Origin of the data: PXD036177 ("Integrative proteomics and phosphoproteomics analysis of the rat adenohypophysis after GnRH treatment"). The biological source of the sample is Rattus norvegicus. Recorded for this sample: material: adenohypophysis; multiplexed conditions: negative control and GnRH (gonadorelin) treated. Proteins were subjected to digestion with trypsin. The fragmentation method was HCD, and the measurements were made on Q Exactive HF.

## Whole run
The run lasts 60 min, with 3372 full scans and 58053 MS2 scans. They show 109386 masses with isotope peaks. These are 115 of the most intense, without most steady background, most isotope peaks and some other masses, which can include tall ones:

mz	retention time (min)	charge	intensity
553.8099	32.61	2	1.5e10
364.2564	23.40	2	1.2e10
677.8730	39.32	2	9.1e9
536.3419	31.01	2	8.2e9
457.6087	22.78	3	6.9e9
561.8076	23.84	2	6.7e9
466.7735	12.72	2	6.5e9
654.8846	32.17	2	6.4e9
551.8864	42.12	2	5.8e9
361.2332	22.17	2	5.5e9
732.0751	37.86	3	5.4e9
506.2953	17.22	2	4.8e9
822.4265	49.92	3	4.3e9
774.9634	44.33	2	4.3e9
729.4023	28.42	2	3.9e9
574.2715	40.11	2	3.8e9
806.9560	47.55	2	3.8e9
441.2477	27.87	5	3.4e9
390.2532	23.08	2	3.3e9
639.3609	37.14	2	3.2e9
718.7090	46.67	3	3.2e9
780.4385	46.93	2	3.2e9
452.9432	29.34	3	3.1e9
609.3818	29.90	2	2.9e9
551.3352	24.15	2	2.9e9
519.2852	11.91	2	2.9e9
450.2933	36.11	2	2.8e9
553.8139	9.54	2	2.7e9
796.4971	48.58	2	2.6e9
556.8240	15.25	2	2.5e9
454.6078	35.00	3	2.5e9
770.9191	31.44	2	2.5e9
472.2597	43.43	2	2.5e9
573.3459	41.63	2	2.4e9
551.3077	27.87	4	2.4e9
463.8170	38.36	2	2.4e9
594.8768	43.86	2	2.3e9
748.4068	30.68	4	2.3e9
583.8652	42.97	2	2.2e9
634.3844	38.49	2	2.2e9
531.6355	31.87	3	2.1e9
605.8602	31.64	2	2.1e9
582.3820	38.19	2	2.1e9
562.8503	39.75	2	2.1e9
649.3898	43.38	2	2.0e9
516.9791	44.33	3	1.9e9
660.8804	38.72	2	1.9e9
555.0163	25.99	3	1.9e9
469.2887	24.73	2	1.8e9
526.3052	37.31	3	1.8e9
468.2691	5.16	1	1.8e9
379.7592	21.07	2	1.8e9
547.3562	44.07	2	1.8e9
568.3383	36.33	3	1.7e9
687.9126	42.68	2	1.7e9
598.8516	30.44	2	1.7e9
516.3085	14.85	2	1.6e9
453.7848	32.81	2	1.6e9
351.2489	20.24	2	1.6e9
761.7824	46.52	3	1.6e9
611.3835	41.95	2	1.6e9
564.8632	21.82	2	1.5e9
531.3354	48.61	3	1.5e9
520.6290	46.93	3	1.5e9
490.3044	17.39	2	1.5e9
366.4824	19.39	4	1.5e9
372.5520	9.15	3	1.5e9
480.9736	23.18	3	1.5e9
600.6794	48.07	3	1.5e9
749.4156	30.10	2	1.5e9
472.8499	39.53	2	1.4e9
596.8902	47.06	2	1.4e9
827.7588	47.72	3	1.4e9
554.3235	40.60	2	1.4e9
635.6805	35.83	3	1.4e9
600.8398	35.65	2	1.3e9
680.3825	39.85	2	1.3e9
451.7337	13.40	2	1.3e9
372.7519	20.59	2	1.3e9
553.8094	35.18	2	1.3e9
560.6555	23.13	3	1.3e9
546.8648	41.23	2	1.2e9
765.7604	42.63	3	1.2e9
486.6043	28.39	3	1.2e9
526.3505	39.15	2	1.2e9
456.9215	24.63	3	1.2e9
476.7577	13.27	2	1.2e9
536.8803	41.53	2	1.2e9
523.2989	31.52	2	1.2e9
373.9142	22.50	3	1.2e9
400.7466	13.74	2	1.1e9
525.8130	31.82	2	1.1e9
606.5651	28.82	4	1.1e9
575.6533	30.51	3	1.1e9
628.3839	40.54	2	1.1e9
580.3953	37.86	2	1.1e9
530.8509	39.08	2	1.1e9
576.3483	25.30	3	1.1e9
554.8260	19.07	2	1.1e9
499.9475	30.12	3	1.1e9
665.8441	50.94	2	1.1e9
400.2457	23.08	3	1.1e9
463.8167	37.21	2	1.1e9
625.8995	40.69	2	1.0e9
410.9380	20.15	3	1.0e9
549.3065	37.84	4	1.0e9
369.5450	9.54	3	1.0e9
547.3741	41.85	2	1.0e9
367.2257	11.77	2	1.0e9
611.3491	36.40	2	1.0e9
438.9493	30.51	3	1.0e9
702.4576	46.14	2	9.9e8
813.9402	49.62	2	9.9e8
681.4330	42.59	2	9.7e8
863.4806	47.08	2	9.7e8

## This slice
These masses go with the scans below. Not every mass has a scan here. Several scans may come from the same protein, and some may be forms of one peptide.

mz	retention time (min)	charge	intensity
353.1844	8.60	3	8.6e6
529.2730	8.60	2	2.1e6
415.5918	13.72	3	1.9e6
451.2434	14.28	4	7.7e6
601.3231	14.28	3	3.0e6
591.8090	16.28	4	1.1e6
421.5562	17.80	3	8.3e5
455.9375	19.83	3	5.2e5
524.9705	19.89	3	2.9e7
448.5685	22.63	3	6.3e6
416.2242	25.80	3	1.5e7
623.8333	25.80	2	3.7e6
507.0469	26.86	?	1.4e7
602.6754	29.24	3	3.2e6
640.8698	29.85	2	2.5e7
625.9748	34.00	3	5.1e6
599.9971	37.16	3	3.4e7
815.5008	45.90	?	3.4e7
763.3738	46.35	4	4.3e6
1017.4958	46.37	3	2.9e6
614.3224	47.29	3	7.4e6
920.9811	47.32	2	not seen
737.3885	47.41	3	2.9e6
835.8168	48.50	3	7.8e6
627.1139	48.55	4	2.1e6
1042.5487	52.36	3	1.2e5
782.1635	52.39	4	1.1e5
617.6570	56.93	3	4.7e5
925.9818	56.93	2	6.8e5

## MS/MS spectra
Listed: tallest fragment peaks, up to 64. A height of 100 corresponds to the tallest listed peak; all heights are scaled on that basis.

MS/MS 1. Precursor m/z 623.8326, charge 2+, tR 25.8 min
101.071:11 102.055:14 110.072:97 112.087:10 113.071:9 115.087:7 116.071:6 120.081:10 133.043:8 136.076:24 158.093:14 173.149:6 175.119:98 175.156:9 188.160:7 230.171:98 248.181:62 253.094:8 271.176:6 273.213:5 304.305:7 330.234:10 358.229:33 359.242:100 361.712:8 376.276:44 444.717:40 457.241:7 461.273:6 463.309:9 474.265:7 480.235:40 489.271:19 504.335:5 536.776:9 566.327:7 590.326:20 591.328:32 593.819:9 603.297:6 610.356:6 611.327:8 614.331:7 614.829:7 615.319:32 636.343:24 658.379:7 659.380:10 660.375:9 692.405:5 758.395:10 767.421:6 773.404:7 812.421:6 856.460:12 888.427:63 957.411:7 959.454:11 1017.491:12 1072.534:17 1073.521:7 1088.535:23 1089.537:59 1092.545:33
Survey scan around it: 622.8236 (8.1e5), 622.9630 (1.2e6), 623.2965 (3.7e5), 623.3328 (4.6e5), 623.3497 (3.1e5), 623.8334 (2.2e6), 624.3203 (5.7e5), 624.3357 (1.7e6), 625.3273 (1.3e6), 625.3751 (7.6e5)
Candidate peptides:
1. (+229.16)-QMFHDALR [secure]
Source protein: Interferon regulatory factor 2 binding protein 1 (Irf2bp1, D4AAZ8)
Peak annotations: 101.07 imm. Q, 110.07 imm. H, 112.09 imm. R-NH3, 120.08 imm. F, 158.09 y1-NH3, 175.12 y1, 230.17 intact tag, 253.09 int HD, 271.18 y2-NH3, 330.23 a1, 358.23 b1, 359.24 y3, 444.72 b5(2+), 457.24 y4-NH3, 461.27 a2, 474.27 y4, 480.24 b6(2+), 489.27 b2, 536.78 b7(2+), 611.33 y5, 614.83 precursor-H2O(2+), 615.32 precursor-NH3(2+), 636.34 b3, 758.40 y6, 773.40 b4, 888.43 b5, 959.45 b6

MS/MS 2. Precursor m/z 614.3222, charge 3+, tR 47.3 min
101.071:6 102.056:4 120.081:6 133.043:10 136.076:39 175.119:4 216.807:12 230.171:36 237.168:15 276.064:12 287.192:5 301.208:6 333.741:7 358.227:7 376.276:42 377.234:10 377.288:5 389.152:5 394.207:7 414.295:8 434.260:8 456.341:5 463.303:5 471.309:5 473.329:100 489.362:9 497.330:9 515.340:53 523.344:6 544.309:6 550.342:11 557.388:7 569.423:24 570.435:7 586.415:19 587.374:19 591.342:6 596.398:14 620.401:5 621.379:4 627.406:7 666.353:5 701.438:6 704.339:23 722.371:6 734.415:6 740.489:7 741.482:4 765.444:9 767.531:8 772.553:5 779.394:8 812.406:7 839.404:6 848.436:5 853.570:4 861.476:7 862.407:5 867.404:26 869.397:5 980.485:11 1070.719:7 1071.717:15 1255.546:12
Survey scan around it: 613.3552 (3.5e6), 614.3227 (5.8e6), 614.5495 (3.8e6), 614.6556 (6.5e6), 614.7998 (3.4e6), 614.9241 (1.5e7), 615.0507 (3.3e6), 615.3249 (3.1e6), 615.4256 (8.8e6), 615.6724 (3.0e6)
Candidate peptides:
1. (+229.16)-QWC(+57.02)YLC(+57.02)DLPK(+229.16) [secure]
Source protein: Interferon regulatory factor 2 binding protein 1 (Irf2bp1, D4AAZ8)
Peak annotations: 101.07 imm. Q, 133.04 imm. C(cam), 136.08 imm. Y, 230.17 intact tag, 237.17 y2(2+), 276.06 int C(+57.02)D, 358.23 b1, 376.28 y1, 389.15 int LC(+57.02)D, 473.33 y2, 544.31 b2, 586.42 y3, 701.44 y4, 704.34 b3, 839.40 a4, 861.48 y5, 867.40 b4, 980.49 b5, 1255.55 b7

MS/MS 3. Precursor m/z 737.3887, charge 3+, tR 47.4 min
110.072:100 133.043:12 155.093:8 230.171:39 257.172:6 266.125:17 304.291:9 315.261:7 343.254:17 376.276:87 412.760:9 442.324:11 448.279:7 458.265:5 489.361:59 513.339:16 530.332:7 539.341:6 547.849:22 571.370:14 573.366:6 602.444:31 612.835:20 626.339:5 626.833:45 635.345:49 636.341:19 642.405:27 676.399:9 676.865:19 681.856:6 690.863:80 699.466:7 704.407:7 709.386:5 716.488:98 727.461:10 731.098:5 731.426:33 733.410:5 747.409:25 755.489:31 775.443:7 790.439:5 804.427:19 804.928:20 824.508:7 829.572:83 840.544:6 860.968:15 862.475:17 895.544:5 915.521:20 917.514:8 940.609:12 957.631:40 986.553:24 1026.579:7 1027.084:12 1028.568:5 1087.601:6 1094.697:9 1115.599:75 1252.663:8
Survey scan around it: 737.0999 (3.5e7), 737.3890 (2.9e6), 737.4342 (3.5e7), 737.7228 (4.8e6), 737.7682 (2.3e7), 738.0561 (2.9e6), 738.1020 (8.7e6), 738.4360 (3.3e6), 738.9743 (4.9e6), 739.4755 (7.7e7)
Candidate peptides:
1. (+229.16)-VMLMASPSMEDLYHK(+229.16) [secure]
Source protein: Cell division cycle and apoptosis regulator protein 1 (Ccar1, D4A2P1)
Peak annotations: 110.07 imm. H, 230.17 intact tag, 257.17 y2(2+), 376.28 y1, 513.34 y2, 573.37 b3, 676.40 y3, 704.41 b4, 775.44 b5, 862.48 b6

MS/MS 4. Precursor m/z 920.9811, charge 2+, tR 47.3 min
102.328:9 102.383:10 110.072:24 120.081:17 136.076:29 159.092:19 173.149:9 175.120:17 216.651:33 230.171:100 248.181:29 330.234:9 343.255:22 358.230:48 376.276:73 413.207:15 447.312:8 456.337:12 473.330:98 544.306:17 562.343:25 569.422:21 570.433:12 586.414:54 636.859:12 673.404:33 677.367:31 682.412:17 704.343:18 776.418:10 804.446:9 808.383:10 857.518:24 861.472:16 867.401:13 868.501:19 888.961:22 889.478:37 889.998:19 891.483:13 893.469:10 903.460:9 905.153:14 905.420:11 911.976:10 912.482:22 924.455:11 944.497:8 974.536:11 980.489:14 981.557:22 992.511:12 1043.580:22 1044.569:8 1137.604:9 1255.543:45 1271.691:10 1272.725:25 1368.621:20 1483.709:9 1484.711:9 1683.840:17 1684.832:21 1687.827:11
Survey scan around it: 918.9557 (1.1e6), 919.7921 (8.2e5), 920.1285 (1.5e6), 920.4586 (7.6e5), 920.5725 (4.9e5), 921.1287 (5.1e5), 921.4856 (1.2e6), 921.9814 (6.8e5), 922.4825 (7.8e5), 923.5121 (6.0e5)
The same neutral mass as scan 2, at another charge and at about the same time. The peaks in common include scan 2's b3, b4, b5, b7, y1, y2, y3 and y5.
Candidate peptides:
1. (+229.16)-QWC(+57.02)YLC(+57.02)DLPK(+229.16) [secure]
Source protein: Interferon regulatory factor 2 binding protein 1 (Irf2bp1, D4AAZ8)
Peak annotations: 136.08 imm. Y, 159.09 imm. W, 230.17 intact tag, 330.23 a1, 358.23 b1, 376.28 y1, 473.33 y2, 544.31 b2, 586.41 y3, 704.34 b3, 861.47 y5, 867.40 b4, 911.98 precursor-H2O(2+), 912.48 precursor-NH3(2+), 974.54 y6, 980.49 b5, 1137.60 y7, 1255.54 b7, 1368.62 b8, 1483.71 y9, 1484.71 y9 isotope

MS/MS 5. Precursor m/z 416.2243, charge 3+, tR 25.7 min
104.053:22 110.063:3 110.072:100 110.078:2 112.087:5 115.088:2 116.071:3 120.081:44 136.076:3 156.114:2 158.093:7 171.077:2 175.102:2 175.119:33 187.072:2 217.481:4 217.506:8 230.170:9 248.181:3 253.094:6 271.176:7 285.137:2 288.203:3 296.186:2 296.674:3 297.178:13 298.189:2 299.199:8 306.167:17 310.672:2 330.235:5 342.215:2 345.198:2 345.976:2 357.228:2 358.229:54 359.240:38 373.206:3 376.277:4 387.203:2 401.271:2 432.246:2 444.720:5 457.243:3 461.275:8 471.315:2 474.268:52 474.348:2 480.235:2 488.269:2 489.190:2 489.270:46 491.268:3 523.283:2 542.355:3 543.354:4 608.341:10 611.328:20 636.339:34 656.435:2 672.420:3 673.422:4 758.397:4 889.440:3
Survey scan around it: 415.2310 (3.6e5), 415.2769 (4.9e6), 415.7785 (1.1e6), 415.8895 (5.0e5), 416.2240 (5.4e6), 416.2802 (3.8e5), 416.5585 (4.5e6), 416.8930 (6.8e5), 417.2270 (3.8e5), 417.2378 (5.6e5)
The same neutral mass as scan 1, at another charge and at about the same time. Recurring here: scan 1's b3, b5(2+), b6(2+), y1, y3, y4, y5 and y6.
Candidate peptides:
1. (+229.16)-QMFHDALR [secure]
Source protein: Interferon regulatory factor 2 binding protein 1 (Irf2bp1, D4AAZ8)
Peak annotations: 104.05 imm. M, 110.07 imm. H, 112.09 imm. R-NH3, 120.08 imm. F, 158.09 y1-NH3, 175.12 y1, 187.07 int DA, 230.17 intact tag, 253.09 int HD, 271.18 y2-NH3, 285.14 int FH, 288.20 y2, 306.17 y5(2+), 330.24 a1, 342.22 y3-NH3, 358.23 b1, 359.24 y3, 387.20 b4(2+), 444.72 b5(2+), 457.24 y4-NH3, 461.28 a2, 474.27 y4, 480.24 b6(2+), 489.27 b2, 608.34 a3, 611.33 y5, 636.34 b3, 758.40 y6, 889.44 y7

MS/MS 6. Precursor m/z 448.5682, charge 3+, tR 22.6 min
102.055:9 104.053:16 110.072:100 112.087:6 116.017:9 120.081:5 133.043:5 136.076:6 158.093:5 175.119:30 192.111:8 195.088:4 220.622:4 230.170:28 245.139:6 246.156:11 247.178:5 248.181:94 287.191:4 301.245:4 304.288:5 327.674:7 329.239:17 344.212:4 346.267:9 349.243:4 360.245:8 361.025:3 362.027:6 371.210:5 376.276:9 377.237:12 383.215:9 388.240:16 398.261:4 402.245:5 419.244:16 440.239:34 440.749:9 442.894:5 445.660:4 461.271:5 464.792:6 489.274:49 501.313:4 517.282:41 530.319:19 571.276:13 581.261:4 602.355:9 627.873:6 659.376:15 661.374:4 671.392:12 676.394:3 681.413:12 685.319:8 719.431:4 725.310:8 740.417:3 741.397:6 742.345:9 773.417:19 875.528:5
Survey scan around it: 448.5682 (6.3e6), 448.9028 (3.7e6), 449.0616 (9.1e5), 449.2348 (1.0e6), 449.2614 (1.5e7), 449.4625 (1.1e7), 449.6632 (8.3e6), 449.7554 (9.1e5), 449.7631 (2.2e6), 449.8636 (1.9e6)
Candidate peptides:
1. (+229.16)-VC(+57.02)LGNMGHAR [secure]
Source protein: Intraflagellar transport protein 140 homolog (Ift140, F1LY69)
Peak annotations: 104.05 imm. M, 110.07 imm. H, 112.09 imm. R-NH3, 133.04 imm. C(cam), 158.09 y1-NH3, 175.12 y1, 192.11 y3(2+), 195.09 int GH, 220.62 y4(2+), 230.17 intact tag, 246.16 y2, 301.25 a1, 329.24 b1, 383.22 y3, 440.24 y4, 442.89 precursor-NH3(3+), 461.27 a2, 489.27 b2, 571.28 y5, 602.36 b3, 659.38 b4, 685.32 y6, 725.31 y7-NH3, 742.35 y7, 773.42 b5

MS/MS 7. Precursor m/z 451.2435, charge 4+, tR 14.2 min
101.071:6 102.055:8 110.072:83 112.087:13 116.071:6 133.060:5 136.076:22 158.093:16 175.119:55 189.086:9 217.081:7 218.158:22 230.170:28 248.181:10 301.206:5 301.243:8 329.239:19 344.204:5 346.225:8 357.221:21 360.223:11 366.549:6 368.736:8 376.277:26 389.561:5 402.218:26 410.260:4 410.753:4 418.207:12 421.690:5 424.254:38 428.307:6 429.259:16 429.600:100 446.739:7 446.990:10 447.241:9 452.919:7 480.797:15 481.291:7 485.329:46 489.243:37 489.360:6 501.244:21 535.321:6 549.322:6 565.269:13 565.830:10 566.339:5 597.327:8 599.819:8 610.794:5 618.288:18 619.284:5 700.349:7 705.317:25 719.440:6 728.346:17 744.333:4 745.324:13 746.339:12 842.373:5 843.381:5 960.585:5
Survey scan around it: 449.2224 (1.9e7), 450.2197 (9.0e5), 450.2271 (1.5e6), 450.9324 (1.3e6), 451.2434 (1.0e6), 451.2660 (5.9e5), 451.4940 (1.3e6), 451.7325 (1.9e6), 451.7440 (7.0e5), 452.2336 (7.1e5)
Candidate peptides:
1. (+229.16)-VVGPHQLHSEANER [secure]
Source protein: Uncharacterized protein RGD1309188_predicted (Timm29, A6JNT6)
Peak annotations: 101.07 imm. Q, 102.06 imm. E, 110.07 imm. H, 112.09 imm. R-NH3, 158.09 y1-NH3, 175.12 y1, 189.09 int SE-CO, 217.08 int SE, 230.17 intact tag, 301.24 a1, 329.24 b1, 360.22 b5(2+), 366.55 b8(3+), 418.21 y3, 421.69 y7(2+), 424.25 b6(2+), 428.31 b2, 446.74 precursor-H2O(4+), 446.99 precursor-NH3(4+), 447.24 precursor-NH3(4+) isotope, 480.80 b7(2+), 485.33 b3, 489.24 y4, 549.32 b8(2+), 610.79 y10(2+), 618.29 y5, 700.35 int PHQLHS, 705.32 y6, 719.44 b5, 842.37 y7, 843.38 y7 isotope, 960.59 b7

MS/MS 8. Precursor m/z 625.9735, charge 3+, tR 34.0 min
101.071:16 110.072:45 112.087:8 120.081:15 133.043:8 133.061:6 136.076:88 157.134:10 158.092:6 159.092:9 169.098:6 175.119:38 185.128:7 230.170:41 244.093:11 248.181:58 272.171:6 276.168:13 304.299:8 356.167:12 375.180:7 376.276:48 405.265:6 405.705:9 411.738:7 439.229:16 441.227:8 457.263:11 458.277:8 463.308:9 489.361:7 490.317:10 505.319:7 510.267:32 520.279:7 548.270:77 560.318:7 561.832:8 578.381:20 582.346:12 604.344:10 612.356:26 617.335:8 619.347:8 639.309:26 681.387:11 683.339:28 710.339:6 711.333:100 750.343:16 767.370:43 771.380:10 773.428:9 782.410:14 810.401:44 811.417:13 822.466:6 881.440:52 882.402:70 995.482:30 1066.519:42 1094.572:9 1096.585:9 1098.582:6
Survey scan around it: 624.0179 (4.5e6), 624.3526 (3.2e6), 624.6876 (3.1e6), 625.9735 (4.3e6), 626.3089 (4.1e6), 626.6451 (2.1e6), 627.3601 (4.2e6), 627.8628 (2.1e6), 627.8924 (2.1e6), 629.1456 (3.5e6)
Candidate peptides:
1. (+229.16)-TGC(+57.02)YVALDQEAYTR [secure]
Source protein: Arachidonate--CoA ligase (Slc27a4, A6JTS4)
Peak annotations: 101.07 imm. Q, 112.09 imm. R-NH3, 133.04 imm. C(cam), 136.08 imm. Y, 157.13 int AL-CO, 158.09 y1-NH3, 175.12 y1, 185.13 int AL, 230.17 intact tag, 244.09 int DQ, 276.17 y2, 375.18 y6-H2O(2+), 439.23 y3, 510.27 y4, 520.28 a3, 548.27 b3, 639.31 y5, 683.34 a4, 711.33 b4, 750.34 y6-NH3, 767.37 y6, 782.41 a5, 810.40 b5, 881.44 b6, 882.40 y7, 995.48 y8, 1066.52 y9

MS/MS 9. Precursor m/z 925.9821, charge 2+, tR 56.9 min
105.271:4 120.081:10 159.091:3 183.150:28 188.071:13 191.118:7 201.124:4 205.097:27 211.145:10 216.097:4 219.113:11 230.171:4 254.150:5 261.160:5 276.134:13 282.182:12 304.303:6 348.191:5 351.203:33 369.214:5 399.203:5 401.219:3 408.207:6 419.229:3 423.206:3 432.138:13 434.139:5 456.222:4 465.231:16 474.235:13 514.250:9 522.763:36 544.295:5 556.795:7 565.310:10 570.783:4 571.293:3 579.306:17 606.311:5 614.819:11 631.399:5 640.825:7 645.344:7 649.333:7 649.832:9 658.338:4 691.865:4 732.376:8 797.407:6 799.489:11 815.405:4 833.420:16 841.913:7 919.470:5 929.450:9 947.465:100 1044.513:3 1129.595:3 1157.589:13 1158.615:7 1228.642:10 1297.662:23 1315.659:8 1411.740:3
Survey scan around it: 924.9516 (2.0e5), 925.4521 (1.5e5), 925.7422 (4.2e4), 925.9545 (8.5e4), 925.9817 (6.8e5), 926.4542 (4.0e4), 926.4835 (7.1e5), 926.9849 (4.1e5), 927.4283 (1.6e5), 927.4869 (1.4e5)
Candidate peptides:
1. (+229.16)-GQETSTNPIASIFAW [secure]
Source protein: Isocitrate dehydrogenase [NADP] cytoplasmic (Idh1, P41562)
Peak annotations: 120.08 imm. F, 159.09 imm. W, 183.15 int PI-CO, 191.12 int FA-CO, 201.12 int SI, 205.10 y1, 211.15 int PI, 216.10 int TN, 219.11 int FA, 230.17 intact tag, 261.16 int IF, 276.13 y2, 282.18 int PIA, 348.19 int SIF, 369.21 int PIAS, 419.23 int ASIF, 423.21 y3, 544.30 b3, 645.34 b4, 732.38 b5, 815.41 b6-H2O, 833.42 b6, 919.47 a7, 929.45 b7-H2O, 947.47 b7, 1044.51 b8, 1157.59 b9, 1228.64 b10, 1297.66 b11-H2O, 1315.66 b11, 1411.74 b12-NH3

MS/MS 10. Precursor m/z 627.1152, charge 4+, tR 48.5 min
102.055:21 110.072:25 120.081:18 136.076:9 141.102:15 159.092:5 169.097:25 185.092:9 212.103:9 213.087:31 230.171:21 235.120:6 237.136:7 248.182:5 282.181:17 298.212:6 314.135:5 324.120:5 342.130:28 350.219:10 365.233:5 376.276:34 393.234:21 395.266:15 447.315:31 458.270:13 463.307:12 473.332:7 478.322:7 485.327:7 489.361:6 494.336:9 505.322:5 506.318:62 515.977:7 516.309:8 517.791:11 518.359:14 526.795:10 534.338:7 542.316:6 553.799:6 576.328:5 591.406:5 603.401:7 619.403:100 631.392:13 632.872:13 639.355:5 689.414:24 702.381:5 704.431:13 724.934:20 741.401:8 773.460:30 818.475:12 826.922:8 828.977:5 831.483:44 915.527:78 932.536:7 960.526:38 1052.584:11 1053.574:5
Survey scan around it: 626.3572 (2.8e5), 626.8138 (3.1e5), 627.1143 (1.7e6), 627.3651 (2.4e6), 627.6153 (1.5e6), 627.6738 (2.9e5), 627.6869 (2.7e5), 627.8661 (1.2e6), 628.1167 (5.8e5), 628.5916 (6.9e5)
Candidate peptides:
1. (+229.16)-YILPDEPAIIVHPNWAAK(+229.16) [secure]
Source protein: Cell division cycle and apoptosis regulator protein 1 (Ccar1, D4A2P1)
Peak annotations: 102.06 imm. E, 110.07 imm. H, 136.08 imm. Y, 141.10 int PA-CO, 159.09 imm. W, 169.10 int PA, 185.09 int PD-CO, 212.10 int PN, 213.09 int PD, 230.17 intact tag, 235.12 int HP, 237.14 int VH, 282.18 int PAI, 298.21 int AII, 324.12 int PDE-H2O, 342.13 int PDE, 350.22 int IVH, 376.28 y1, 393.23 b1, 395.27 int PAII, 447.32 y2, 458.27 y6(2+), 463.31 int IIVH, 478.32 a2, 494.34 int PAIIV, 506.32 b2, 515.98 y12(3+), 516.31 y12(3+) isotope, 526.80 y7(2+), 576.33 y8(2+), 591.41 a3, 619.40 b3, 631.39 int PAIIVH, 632.87 y9(2+), 689.41 y10(2+), 704.43 y4, 724.93 y11(2+), 773.46 y12(2+), 818.48 y5, 828.98 y13-H2O(2+), 831.48 b5, 915.53 y6, 932.54 a6, 960.53 b6, 1052.58 y7

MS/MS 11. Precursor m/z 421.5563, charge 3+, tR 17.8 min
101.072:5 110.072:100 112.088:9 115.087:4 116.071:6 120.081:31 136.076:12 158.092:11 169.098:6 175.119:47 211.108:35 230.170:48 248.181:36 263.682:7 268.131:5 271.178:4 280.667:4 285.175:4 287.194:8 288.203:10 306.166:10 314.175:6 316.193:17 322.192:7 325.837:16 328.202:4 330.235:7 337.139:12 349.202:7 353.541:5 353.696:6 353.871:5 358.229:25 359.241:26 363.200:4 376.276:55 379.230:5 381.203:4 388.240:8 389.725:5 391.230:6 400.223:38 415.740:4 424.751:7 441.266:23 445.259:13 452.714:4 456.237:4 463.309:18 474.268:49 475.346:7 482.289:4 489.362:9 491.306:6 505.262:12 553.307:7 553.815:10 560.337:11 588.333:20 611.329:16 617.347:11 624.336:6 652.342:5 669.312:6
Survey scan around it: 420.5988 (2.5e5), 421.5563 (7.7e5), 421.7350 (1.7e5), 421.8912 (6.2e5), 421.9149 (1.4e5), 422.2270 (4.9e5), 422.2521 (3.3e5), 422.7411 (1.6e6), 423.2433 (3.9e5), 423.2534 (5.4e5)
Relative to scan 5, this peptide measures about 16.00 Da heavier. The peaks in common include scan 5's b1, y1, y2, y3, y4, y5 and y5(2+). Shifted by that mass, divided by the ion's charge: scan 5's b2 to 505.26, b3 to 652.34, b5(2+) to 452.71.
Candidate peptides:
1. (+229.16)-QM(+15.99)FHDALR [secure]
Source protein: Interferon regulatory factor 2 binding protein 1 (Irf2bp1, D4AAZ8)
Peak annotations: 101.07 imm. Q, 110.07 imm. H, 112.09 imm. R-NH3, 120.08 imm. F, 158.09 y1-NH3, 175.12 y1, 230.17 intact tag, 271.18 y2-NH3, 288.20 y2, 306.17 y5(2+), 330.24 a1, 358.23 b1, 359.24 y3, 400.22 precursor-CH4SO(3+), 441.27 b2-CH4SO, 452.71 b5(2+), 474.27 y4, 505.26 b2, 588.33 b3-CH4SO, 611.33 y5, 624.34 a3, 652.34 b3

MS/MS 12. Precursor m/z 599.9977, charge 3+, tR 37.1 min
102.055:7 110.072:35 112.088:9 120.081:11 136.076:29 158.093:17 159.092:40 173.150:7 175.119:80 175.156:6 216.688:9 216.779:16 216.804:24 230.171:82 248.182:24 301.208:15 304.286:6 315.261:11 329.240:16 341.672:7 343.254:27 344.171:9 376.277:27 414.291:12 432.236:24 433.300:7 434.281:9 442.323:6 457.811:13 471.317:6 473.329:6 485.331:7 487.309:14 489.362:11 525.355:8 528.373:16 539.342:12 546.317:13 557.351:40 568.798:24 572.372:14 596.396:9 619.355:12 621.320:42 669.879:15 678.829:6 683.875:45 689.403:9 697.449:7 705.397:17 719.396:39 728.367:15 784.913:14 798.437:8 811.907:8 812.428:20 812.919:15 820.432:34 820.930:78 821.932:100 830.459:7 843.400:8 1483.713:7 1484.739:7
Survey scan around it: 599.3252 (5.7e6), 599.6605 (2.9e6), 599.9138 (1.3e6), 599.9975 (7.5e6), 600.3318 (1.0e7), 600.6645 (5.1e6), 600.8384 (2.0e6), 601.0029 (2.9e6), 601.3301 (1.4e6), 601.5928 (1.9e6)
Candidate peptides:
1. (+229.16)-LVDK(+229.16)YC(+57.02)EAWR [secure]
Source protein: Collagen alpha-1(XV) chain (Col15a1, A6IJD5)
Peak annotations: 102.06 imm. E, 112.09 imm. R-NH3, 136.08 imm. Y, 158.09 y1-NH3, 159.09 imm. W, 175.12 y1, 230.17 intact tag, 315.26 a1, 343.25 b1, 344.17 y2-NH3, 432.24 y3, 442.32 b2, 457.81 b4(2+), 539.34 b5(2+), 557.35 b3, 619.36 b6(2+), 621.32 y7(2+), 678.83 y8(2+), 683.88 b7(2+), 719.40 b8(2+), 728.37 y9(2+), 812.43 b9(2+)

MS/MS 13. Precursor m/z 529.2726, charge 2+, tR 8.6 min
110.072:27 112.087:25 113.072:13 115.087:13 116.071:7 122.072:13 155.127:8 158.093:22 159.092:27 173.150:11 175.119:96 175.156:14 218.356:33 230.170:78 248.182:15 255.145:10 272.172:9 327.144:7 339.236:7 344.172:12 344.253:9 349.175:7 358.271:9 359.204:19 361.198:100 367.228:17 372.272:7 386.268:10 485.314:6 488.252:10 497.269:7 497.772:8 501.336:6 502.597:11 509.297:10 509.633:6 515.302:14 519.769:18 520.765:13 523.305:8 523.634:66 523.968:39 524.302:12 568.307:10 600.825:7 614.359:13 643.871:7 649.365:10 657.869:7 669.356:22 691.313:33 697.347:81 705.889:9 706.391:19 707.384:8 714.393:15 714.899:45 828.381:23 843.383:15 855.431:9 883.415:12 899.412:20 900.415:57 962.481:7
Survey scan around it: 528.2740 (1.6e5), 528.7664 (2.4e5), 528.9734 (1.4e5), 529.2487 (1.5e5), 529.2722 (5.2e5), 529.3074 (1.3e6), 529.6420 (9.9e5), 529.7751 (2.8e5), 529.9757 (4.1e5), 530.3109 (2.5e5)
Candidate peptides:
1. (+229.16)-HGSGEWR [probable]
Source protein: Interferon regulatory factor 2 binding protein 1 (Irf2bp1, D4AAZ8)
Peak annotations: 110.07 imm. H, 112.09 imm. R-NH3, 158.09 y1-NH3, 159.09 imm. W, 175.12 y1, 230.17 intact tag, 339.24 a1, 344.17 y2-NH3, 349.18 b5(2+), 361.20 y2, 367.23 b1, 520.77 precursor-NH3(2+), 568.31 b4, 691.31 y6, 697.35 b5, 855.43 a6, 883.42 b6

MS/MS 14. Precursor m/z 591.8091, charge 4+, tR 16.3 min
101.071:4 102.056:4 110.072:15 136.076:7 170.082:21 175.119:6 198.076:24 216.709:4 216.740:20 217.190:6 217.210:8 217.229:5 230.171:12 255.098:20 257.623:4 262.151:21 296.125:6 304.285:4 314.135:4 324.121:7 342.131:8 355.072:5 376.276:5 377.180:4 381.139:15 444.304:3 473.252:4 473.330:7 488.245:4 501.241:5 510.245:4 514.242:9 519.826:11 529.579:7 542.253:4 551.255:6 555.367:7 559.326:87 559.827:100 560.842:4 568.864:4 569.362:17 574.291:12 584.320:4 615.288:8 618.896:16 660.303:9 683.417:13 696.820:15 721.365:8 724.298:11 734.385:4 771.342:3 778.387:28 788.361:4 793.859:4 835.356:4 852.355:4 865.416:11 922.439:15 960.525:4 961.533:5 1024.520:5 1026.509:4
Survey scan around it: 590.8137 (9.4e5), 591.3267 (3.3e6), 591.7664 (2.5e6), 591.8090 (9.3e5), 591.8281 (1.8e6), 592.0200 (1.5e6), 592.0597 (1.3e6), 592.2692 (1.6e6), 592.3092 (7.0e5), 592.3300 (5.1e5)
Candidate peptides:
1. (+229.16)-K(+229.16)IHGGSVVEM(+15.99)QGDEM(+15.99)TR [probable]
Source protein: Isocitrate dehydrogenase [NADP] cytoplasmic (Idh1, P41562)
Peak annotations: 101.07 imm. Q, 102.06 imm. E, 110.07 imm. H, 175.12 y1, 230.17 intact tag, 488.25 y4-CH4SO, 519.83 b6(2+), 560.84 b7-NH3(2+), 569.36 b7(2+), 618.90 b8(2+), 683.42 b9(2+), 724.30 y6, 852.36 y7

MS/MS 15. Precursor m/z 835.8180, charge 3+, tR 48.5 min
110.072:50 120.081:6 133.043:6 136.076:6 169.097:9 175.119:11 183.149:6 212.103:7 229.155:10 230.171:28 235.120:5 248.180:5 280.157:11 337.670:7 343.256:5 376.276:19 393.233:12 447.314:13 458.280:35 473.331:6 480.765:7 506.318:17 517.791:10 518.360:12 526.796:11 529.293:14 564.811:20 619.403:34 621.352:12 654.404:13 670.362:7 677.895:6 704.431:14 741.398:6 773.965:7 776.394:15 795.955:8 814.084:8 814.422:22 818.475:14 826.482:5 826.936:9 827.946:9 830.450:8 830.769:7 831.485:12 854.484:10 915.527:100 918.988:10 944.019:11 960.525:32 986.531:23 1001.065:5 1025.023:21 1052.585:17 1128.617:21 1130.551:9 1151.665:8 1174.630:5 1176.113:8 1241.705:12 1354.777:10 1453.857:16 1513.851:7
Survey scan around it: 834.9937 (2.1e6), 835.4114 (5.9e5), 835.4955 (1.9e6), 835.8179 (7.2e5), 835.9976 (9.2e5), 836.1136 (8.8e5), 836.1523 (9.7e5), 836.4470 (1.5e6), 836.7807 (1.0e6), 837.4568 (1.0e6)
The same neutral mass as scan 10, in a different charge state and at about the same time. Recurring here: that scan's b6, y1, y2, y4, y5, y6, y7 and y7(2+).
Candidate peptides:
1. (+229.16)-YILPDEPAIIVHPNWAAK(+229.16) [secure]
Source protein: Cell division cycle and apoptosis regulator protein 1 (Ccar1, D4A2P1)
Peak annotations: 110.07 imm. H, 136.08 imm. Y, 169.10 int PA, 212.10 int PN, 230.17 intact tag, 235.12 int HP, 376.28 y1, 393.23 b1, 447.31 y2, 506.32 b2, 526.80 y7(2+), 619.40 b3, 704.43 y4, 795.96 b12(2+), 818.48 y5, 831.49 b5, 915.53 y6, 944.02 y15(2+), 960.53 b6, 1052.59 y7, 1128.62 b8, 1151.67 y8, 1241.71 b9, 1354.78 b10, 1453.86 b11

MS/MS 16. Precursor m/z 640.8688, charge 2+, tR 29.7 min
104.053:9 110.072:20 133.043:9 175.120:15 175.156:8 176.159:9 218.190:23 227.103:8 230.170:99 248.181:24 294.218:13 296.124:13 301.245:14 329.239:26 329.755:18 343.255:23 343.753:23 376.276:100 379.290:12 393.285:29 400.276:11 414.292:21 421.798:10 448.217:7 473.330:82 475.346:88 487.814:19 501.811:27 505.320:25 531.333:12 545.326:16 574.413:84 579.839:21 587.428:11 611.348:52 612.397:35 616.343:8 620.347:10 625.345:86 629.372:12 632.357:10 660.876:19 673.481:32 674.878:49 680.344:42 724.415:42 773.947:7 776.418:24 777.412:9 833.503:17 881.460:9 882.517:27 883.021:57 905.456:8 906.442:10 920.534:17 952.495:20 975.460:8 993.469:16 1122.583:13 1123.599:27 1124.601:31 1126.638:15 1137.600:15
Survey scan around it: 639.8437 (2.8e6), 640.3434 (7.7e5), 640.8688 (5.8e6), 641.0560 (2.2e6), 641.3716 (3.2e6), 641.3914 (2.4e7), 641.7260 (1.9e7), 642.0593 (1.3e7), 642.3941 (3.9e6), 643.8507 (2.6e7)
Candidate peptides:
1. (+229.16)-VASMASEK(+229.16) [probable]
Source protein: Ovalbumin (SERPINB14, P01012, Gallus gallus), a common contaminant
Peak annotations: 104.05 imm. M, 230.17 intact tag, 301.25 a1, 329.24 b1, 376.28 y1, 400.28 b2, 505.32 y2, 632.36 precursor-NH3(2+), 776.42 b6, 881.46 y6, 905.46 b7, 952.50 y7

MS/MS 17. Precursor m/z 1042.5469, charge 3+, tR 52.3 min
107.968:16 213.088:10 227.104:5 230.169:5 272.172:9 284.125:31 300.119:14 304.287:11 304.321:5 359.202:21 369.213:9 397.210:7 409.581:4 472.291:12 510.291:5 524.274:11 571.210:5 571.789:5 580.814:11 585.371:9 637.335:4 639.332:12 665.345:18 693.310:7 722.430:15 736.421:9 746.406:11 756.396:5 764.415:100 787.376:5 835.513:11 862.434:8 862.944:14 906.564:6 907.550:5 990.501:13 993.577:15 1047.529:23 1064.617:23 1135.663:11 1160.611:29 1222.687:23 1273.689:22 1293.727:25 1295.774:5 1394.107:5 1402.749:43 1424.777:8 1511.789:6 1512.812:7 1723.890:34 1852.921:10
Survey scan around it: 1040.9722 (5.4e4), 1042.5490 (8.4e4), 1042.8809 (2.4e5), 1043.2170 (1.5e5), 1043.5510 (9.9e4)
Candidate peptides:
1. (+229.16)-GFGSSVPEGLIEPDSMASAASALHLLSPR [secure]
Source protein: Enhancer of mRNA-decapping protein 4 (Edc4, Q3ZAV8)
Peak annotations: 213.09 int PD, 227.10 int PE, 230.17 intact tag, 272.17 y2, 284.13 int PEG, 300.12 int PDS, 359.20 y3, 397.21 int PEGL, 472.29 y4, 510.29 int PEGLI, 585.37 y5, 639.33 int PEGLIE, 665.35 b5, 722.43 y6, 736.42 a6, 746.41 b6-H2O, 756.40 y15(2+), 764.42 b6, 835.51 y7, 862.43 y17(2+), 906.56 y8, 990.50 b8, 993.58 y9, 1047.53 b9, 1064.62 y10, 1135.66 y11, 1160.61 b10, 1222.69 y12, 1273.69 b11, 1293.73 y13, 1402.75 b12, 1424.78 y14, 1511.79 y15, 1723.89 y17, 1852.92 y18

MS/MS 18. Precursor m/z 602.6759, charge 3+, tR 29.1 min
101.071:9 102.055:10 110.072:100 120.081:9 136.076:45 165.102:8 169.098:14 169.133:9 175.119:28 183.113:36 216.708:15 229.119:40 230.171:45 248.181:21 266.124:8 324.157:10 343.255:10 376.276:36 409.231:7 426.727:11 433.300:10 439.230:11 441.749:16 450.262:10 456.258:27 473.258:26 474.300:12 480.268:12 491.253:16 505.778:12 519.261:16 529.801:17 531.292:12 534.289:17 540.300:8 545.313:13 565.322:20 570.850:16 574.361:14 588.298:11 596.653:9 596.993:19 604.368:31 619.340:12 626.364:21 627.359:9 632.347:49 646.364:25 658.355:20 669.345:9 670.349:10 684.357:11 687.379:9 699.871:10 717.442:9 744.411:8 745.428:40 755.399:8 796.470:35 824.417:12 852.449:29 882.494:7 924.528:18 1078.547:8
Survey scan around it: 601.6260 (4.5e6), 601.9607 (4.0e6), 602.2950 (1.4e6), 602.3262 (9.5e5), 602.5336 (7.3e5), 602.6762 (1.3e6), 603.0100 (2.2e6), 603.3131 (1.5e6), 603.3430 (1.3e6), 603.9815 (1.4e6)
Candidate peptides:
1. (+229.16)-TVDTVHQGLGLPPSR [secure]
Source protein: Intraflagellar transport protein 140 homolog (Ift140, F1LY69)
Peak annotations: 101.07 imm. Q, 110.07 imm. H, 175.12 y1, 230.17 intact tag, 439.23 y4-NH3, 441.75 b6(2+), 456.26 y4, 505.78 b7(2+), 531.29 y10(2+), 534.29 b8(2+), 545.31 b3, 619.34 b10(2+), 626.36 y6, 646.36 b4, 745.43 b5, 796.47 y8, 882.49 b6, 924.53 y9
Probably mixed in: (+229.16)-DSSLPPEPAGFPAHR/3 at m/z 602.99, with 480.27 y4, 519.26 b3, 632.35 b4, 684.36 y6, 755.40 y7, 852.45 y8, 1078.55 y10

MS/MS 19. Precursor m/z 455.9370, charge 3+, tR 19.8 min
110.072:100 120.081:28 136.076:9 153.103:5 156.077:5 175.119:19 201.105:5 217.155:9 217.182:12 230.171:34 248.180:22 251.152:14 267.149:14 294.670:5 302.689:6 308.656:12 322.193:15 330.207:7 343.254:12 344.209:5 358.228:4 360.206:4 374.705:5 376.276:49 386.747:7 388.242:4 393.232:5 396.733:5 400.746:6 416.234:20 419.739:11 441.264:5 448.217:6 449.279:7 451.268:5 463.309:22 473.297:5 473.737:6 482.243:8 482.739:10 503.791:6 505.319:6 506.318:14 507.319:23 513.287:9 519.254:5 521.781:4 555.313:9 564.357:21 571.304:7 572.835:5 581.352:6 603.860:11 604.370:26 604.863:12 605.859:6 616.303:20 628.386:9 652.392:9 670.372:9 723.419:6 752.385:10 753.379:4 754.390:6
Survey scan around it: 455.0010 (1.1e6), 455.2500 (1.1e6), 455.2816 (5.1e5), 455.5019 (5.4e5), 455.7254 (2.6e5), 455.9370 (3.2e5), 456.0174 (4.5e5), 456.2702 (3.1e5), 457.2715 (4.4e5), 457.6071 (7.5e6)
Candidate peptides:
1. (+229.16)-YIHAAGVIHR [secure]
Source protein: Mitogen-activated protein kinase 12 (Mapk12, Q63538)
Peak annotations: 110.07 imm. H, 136.08 imm. Y, 175.12 y1, 230.17 intact tag, 322.19 b3(2+), 393.23 b1, 506.32 b2, 581.35 y5, 652.39 y6, 723.42 y7

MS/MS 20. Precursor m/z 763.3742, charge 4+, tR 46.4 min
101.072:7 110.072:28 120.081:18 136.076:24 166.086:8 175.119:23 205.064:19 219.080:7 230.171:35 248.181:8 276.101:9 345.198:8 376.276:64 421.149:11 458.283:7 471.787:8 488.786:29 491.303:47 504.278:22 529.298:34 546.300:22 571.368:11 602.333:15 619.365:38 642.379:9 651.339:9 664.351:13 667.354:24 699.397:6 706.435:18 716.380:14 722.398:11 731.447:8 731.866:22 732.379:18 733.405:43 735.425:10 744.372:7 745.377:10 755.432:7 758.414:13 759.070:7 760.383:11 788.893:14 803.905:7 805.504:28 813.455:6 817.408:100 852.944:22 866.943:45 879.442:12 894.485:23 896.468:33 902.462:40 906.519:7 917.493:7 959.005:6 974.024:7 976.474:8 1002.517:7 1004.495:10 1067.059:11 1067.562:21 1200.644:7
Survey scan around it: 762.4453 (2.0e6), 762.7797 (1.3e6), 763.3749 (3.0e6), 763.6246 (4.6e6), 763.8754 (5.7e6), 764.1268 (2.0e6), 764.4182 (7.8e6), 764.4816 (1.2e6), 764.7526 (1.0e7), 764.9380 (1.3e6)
Candidate peptides:
1. (+229.16)-VTYLVHDFEEGGGVAM(+15.99)GM(+15.99)YNQDK(+229.16) [secure]
Source protein: Isocitrate dehydrogenase [NADP] cytoplasmic (Idh1, P41562)
Peak annotations: 101.07 imm. Q, 110.07 imm. H, 120.08 imm. F, 136.08 imm. Y, 205.06 int M(+15.99)G, 219.08 int AM(+15.99), 230.17 intact tag, 276.10 int AM(+15.99)G, 376.28 y1, 471.79 b6(2+), 491.30 y2, 529.30 b7(2+), 602.33 y3-NH3, 619.37 y3, 667.35 b9(2+), 706.44 b4, 716.38 y4-NH3, 733.41 y4, 760.38 b11(2+), 788.89 b12(2+), 805.50 b5, 817.41 b13(2+), 866.94 b14(2+), 879.44 y5-NH3, 896.47 y5, 902.46 b15(2+), 1004.50 b17(2+)

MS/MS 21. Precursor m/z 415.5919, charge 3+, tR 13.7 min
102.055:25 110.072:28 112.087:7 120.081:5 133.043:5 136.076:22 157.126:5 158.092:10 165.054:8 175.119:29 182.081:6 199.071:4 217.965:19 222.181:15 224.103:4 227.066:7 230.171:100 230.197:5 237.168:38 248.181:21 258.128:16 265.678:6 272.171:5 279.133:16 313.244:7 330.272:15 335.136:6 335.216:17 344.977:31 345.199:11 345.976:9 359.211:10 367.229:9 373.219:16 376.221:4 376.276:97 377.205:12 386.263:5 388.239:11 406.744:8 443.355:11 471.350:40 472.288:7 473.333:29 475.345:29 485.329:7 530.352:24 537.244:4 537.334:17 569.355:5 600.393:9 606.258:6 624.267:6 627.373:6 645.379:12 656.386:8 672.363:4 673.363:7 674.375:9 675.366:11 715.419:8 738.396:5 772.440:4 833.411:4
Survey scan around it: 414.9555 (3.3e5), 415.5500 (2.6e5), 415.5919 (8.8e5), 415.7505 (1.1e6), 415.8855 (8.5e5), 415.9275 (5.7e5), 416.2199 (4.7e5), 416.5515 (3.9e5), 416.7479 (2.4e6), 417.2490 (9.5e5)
Candidate peptides:
1. (+229.16)-SLLGDPGK(+229.16) [favoured]
2. (+229.16)-SLLGDGPK(+229.16) [outside chance]
Source protein: Forkhead box protein H1 (Foxh1, A6HSC2), if the peptide is right
Peak annotations, taking the likeliest candidate: 230.17 intact tag, 265.68 y3(2+), 376.28 y1, 530.35 y3, 600.39 b4, 627.37 y4-H2O, 645.38 y4, 715.42 b5

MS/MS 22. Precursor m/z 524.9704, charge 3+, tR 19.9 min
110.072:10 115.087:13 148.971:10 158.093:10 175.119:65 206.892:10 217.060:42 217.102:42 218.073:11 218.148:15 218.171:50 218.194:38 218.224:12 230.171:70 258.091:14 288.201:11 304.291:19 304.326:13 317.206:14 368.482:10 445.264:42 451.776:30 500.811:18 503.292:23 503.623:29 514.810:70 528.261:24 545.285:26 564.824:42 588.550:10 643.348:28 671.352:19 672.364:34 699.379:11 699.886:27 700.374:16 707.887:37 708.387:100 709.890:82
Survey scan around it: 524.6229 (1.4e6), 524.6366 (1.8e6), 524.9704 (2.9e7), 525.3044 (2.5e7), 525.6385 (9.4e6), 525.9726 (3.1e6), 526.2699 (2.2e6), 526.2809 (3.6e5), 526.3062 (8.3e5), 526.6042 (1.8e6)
Candidate peptides:
1. (+229.16)-SQPEK(+229.16)PC(+57.02)LR [secure]
Source protein: YTH domain-containing protein 1 (Ythdc1, Q9QY02)
Peak annotations: 158.09 y1-NH3, 175.12 y1, 230.17 intact tag, 288.20 y2, 317.21 b1, 445.26 b2, 451.78 y5(2+), 514.81 b5(2+), 528.26 y4-NH3, 545.29 y4, 564.82 y7(2+), 643.35 b7(2+), 671.35 b4, 699.89 b8(2+)

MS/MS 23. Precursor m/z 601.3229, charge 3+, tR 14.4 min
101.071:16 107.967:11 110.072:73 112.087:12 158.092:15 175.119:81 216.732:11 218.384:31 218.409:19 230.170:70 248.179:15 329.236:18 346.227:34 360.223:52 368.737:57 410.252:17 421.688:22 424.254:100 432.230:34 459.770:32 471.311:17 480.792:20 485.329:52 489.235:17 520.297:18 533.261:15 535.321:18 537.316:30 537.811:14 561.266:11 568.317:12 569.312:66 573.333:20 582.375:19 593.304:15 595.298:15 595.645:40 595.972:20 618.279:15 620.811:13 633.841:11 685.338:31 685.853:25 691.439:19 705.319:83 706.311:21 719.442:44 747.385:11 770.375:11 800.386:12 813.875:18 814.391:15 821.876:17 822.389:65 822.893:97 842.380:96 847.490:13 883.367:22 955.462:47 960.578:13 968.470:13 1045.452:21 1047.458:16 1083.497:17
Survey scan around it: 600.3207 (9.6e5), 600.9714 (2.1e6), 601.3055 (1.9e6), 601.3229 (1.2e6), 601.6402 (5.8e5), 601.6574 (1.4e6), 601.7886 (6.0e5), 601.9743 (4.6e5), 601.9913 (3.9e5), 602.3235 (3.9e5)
Same neutral mass as scan 7, in a different charge state and at about the same time. Shared peaks include that scan's b7, b7(2+), y1, y4, y5, y6, y7 and y7(2+).
Candidate peptides:
1. (+229.16)-VVGPHQLHSEANER [secure]
Source protein: Uncharacterized protein RGD1309188_predicted (Timm29, A6JNT6)
Peak annotations: 101.07 imm. Q, 110.07 imm. H, 112.09 imm. R-NH3, 158.09 y1-NH3, 175.12 y1, 230.17 intact tag, 329.24 b1, 360.22 b5(2+), 421.69 y7(2+), 424.25 b6(2+), 480.79 b7(2+), 485.33 b3, 489.24 y4, 533.26 y9-H2O(2+), 582.38 b4, 595.65 precursor-NH3(3+), 618.28 y5, 691.44 a5, 705.32 y6, 719.44 b5, 842.38 y7, 847.49 b6, 955.46 y8, 960.58 b7, 1083.50 y9

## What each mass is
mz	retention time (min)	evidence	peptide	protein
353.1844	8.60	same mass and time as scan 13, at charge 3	(+229.16)-HGSGEWR	Irf2bp1
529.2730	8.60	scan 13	(+229.16)-HGSGEWR	Irf2bp1
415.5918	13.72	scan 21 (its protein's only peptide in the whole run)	(+229.16)-SLLGDPGK(+229.16) (uncertain)	Foxh1, if the peptide is right (rests on one peptide)
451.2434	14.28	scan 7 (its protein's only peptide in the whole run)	(+229.16)-VVGPHQLHSEANER	Timm29 (rests on one peptide)
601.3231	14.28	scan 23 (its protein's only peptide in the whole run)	(+229.16)-VVGPHQLHSEANER	Timm29 (rests on one peptide)
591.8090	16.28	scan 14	(+229.16)-K(+229.16)IHGGSVVEM(+15.99)QGDEM(+15.99)TR	Idh1
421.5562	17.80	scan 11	(+229.16)-QM(+15.99)FHDALR	Irf2bp1
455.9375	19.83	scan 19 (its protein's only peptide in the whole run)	(+229.16)-YIHAAGVIHR	Mapk12 (rests on one peptide)
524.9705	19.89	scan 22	(+229.16)-SQPEK(+229.16)PC(+57.02)LR	Ythdc1
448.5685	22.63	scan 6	(+229.16)-VC(+57.02)LGNMGHAR	Ift140
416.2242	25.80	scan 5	(+229.16)-QMFHDALR	Irf2bp1
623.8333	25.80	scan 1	(+229.16)-QMFHDALR	Irf2bp1
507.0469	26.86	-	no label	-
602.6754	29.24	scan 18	(+229.16)-TVDTVHQGLGLPPSR	Ift140
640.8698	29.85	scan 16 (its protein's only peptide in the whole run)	(+229.16)-VASMASEK(+229.16)	SERPINB14 of Gallus gallus, a contaminant (rests on one peptide)
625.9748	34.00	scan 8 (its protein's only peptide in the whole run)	(+229.16)-TGC(+57.02)YVALDQEAYTR	Slc27a4 (rests on one peptide)
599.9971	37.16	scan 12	(+229.16)-LVDK(+229.16)YC(+57.02)EAWR	Col15a1
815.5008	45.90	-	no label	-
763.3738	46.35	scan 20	(+229.16)-VTYLVHDFEEGGGVAM(+15.99)GM(+15.99)YNQDK(+229.16)	Idh1
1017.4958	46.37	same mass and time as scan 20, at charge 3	(+229.16)-VTYLVHDFEEGGGVAM(+15.99)GM(+15.99)YNQDK(+229.16)	Idh1
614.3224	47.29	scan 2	(+229.16)-QWC(+57.02)YLC(+57.02)DLPK(+229.16)	Irf2bp1
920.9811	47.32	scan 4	(+229.16)-QWC(+57.02)YLC(+57.02)DLPK(+229.16)	Irf2bp1
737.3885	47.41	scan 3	(+229.16)-VMLMASPSMEDLYHK(+229.16)	Ccar1
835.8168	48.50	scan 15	(+229.16)-YILPDEPAIIVHPNWAAK(+229.16)	Ccar1
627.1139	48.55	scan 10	(+229.16)-YILPDEPAIIVHPNWAAK(+229.16)	Ccar1
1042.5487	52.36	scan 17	(+229.16)-GFGSSVPEGLIEPDSMASAASALHLLSPR	Edc4
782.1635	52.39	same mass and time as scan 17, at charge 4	(+229.16)-GFGSSVPEGLIEPDSMASAASALHLLSPR	Edc4
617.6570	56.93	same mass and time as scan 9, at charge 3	(+229.16)-GQETSTNPIASIFAW	Idh1
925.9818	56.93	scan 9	(+229.16)-GQETSTNPIASIFAW	Idh1

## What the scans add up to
- Scans 1, 2, 4, 5, 11 and 13: 3 peptides of Interferon regulatory factor 2 binding protein 1 (Irf2bp1, D4AAZ8). These scans cover residues 10-19, 295-302 and 322-328 of its 584 residues.
- Scans 3, 10 and 15: 2 peptides of Cell division cycle and apoptosis regulator protein 1 (Ccar1, D4A2P1). These scans cover residues 446-460 and 718-735 of its 1157 residues.
- Scans 6 and 18: 2 peptides of Intraflagellar transport protein 140 homolog (Ift140, F1LY69). These scans cover residues 823-832 and 1420-1434 of its 1463 residues.
- Scans 9, 14 and 20: 3 peptides of Isocitrate dehydrogenase [NADP] cytoplasmic (Idh1, P41562). These scans cover residues 4-20, 165-187 and 322-336 of its 414 residues.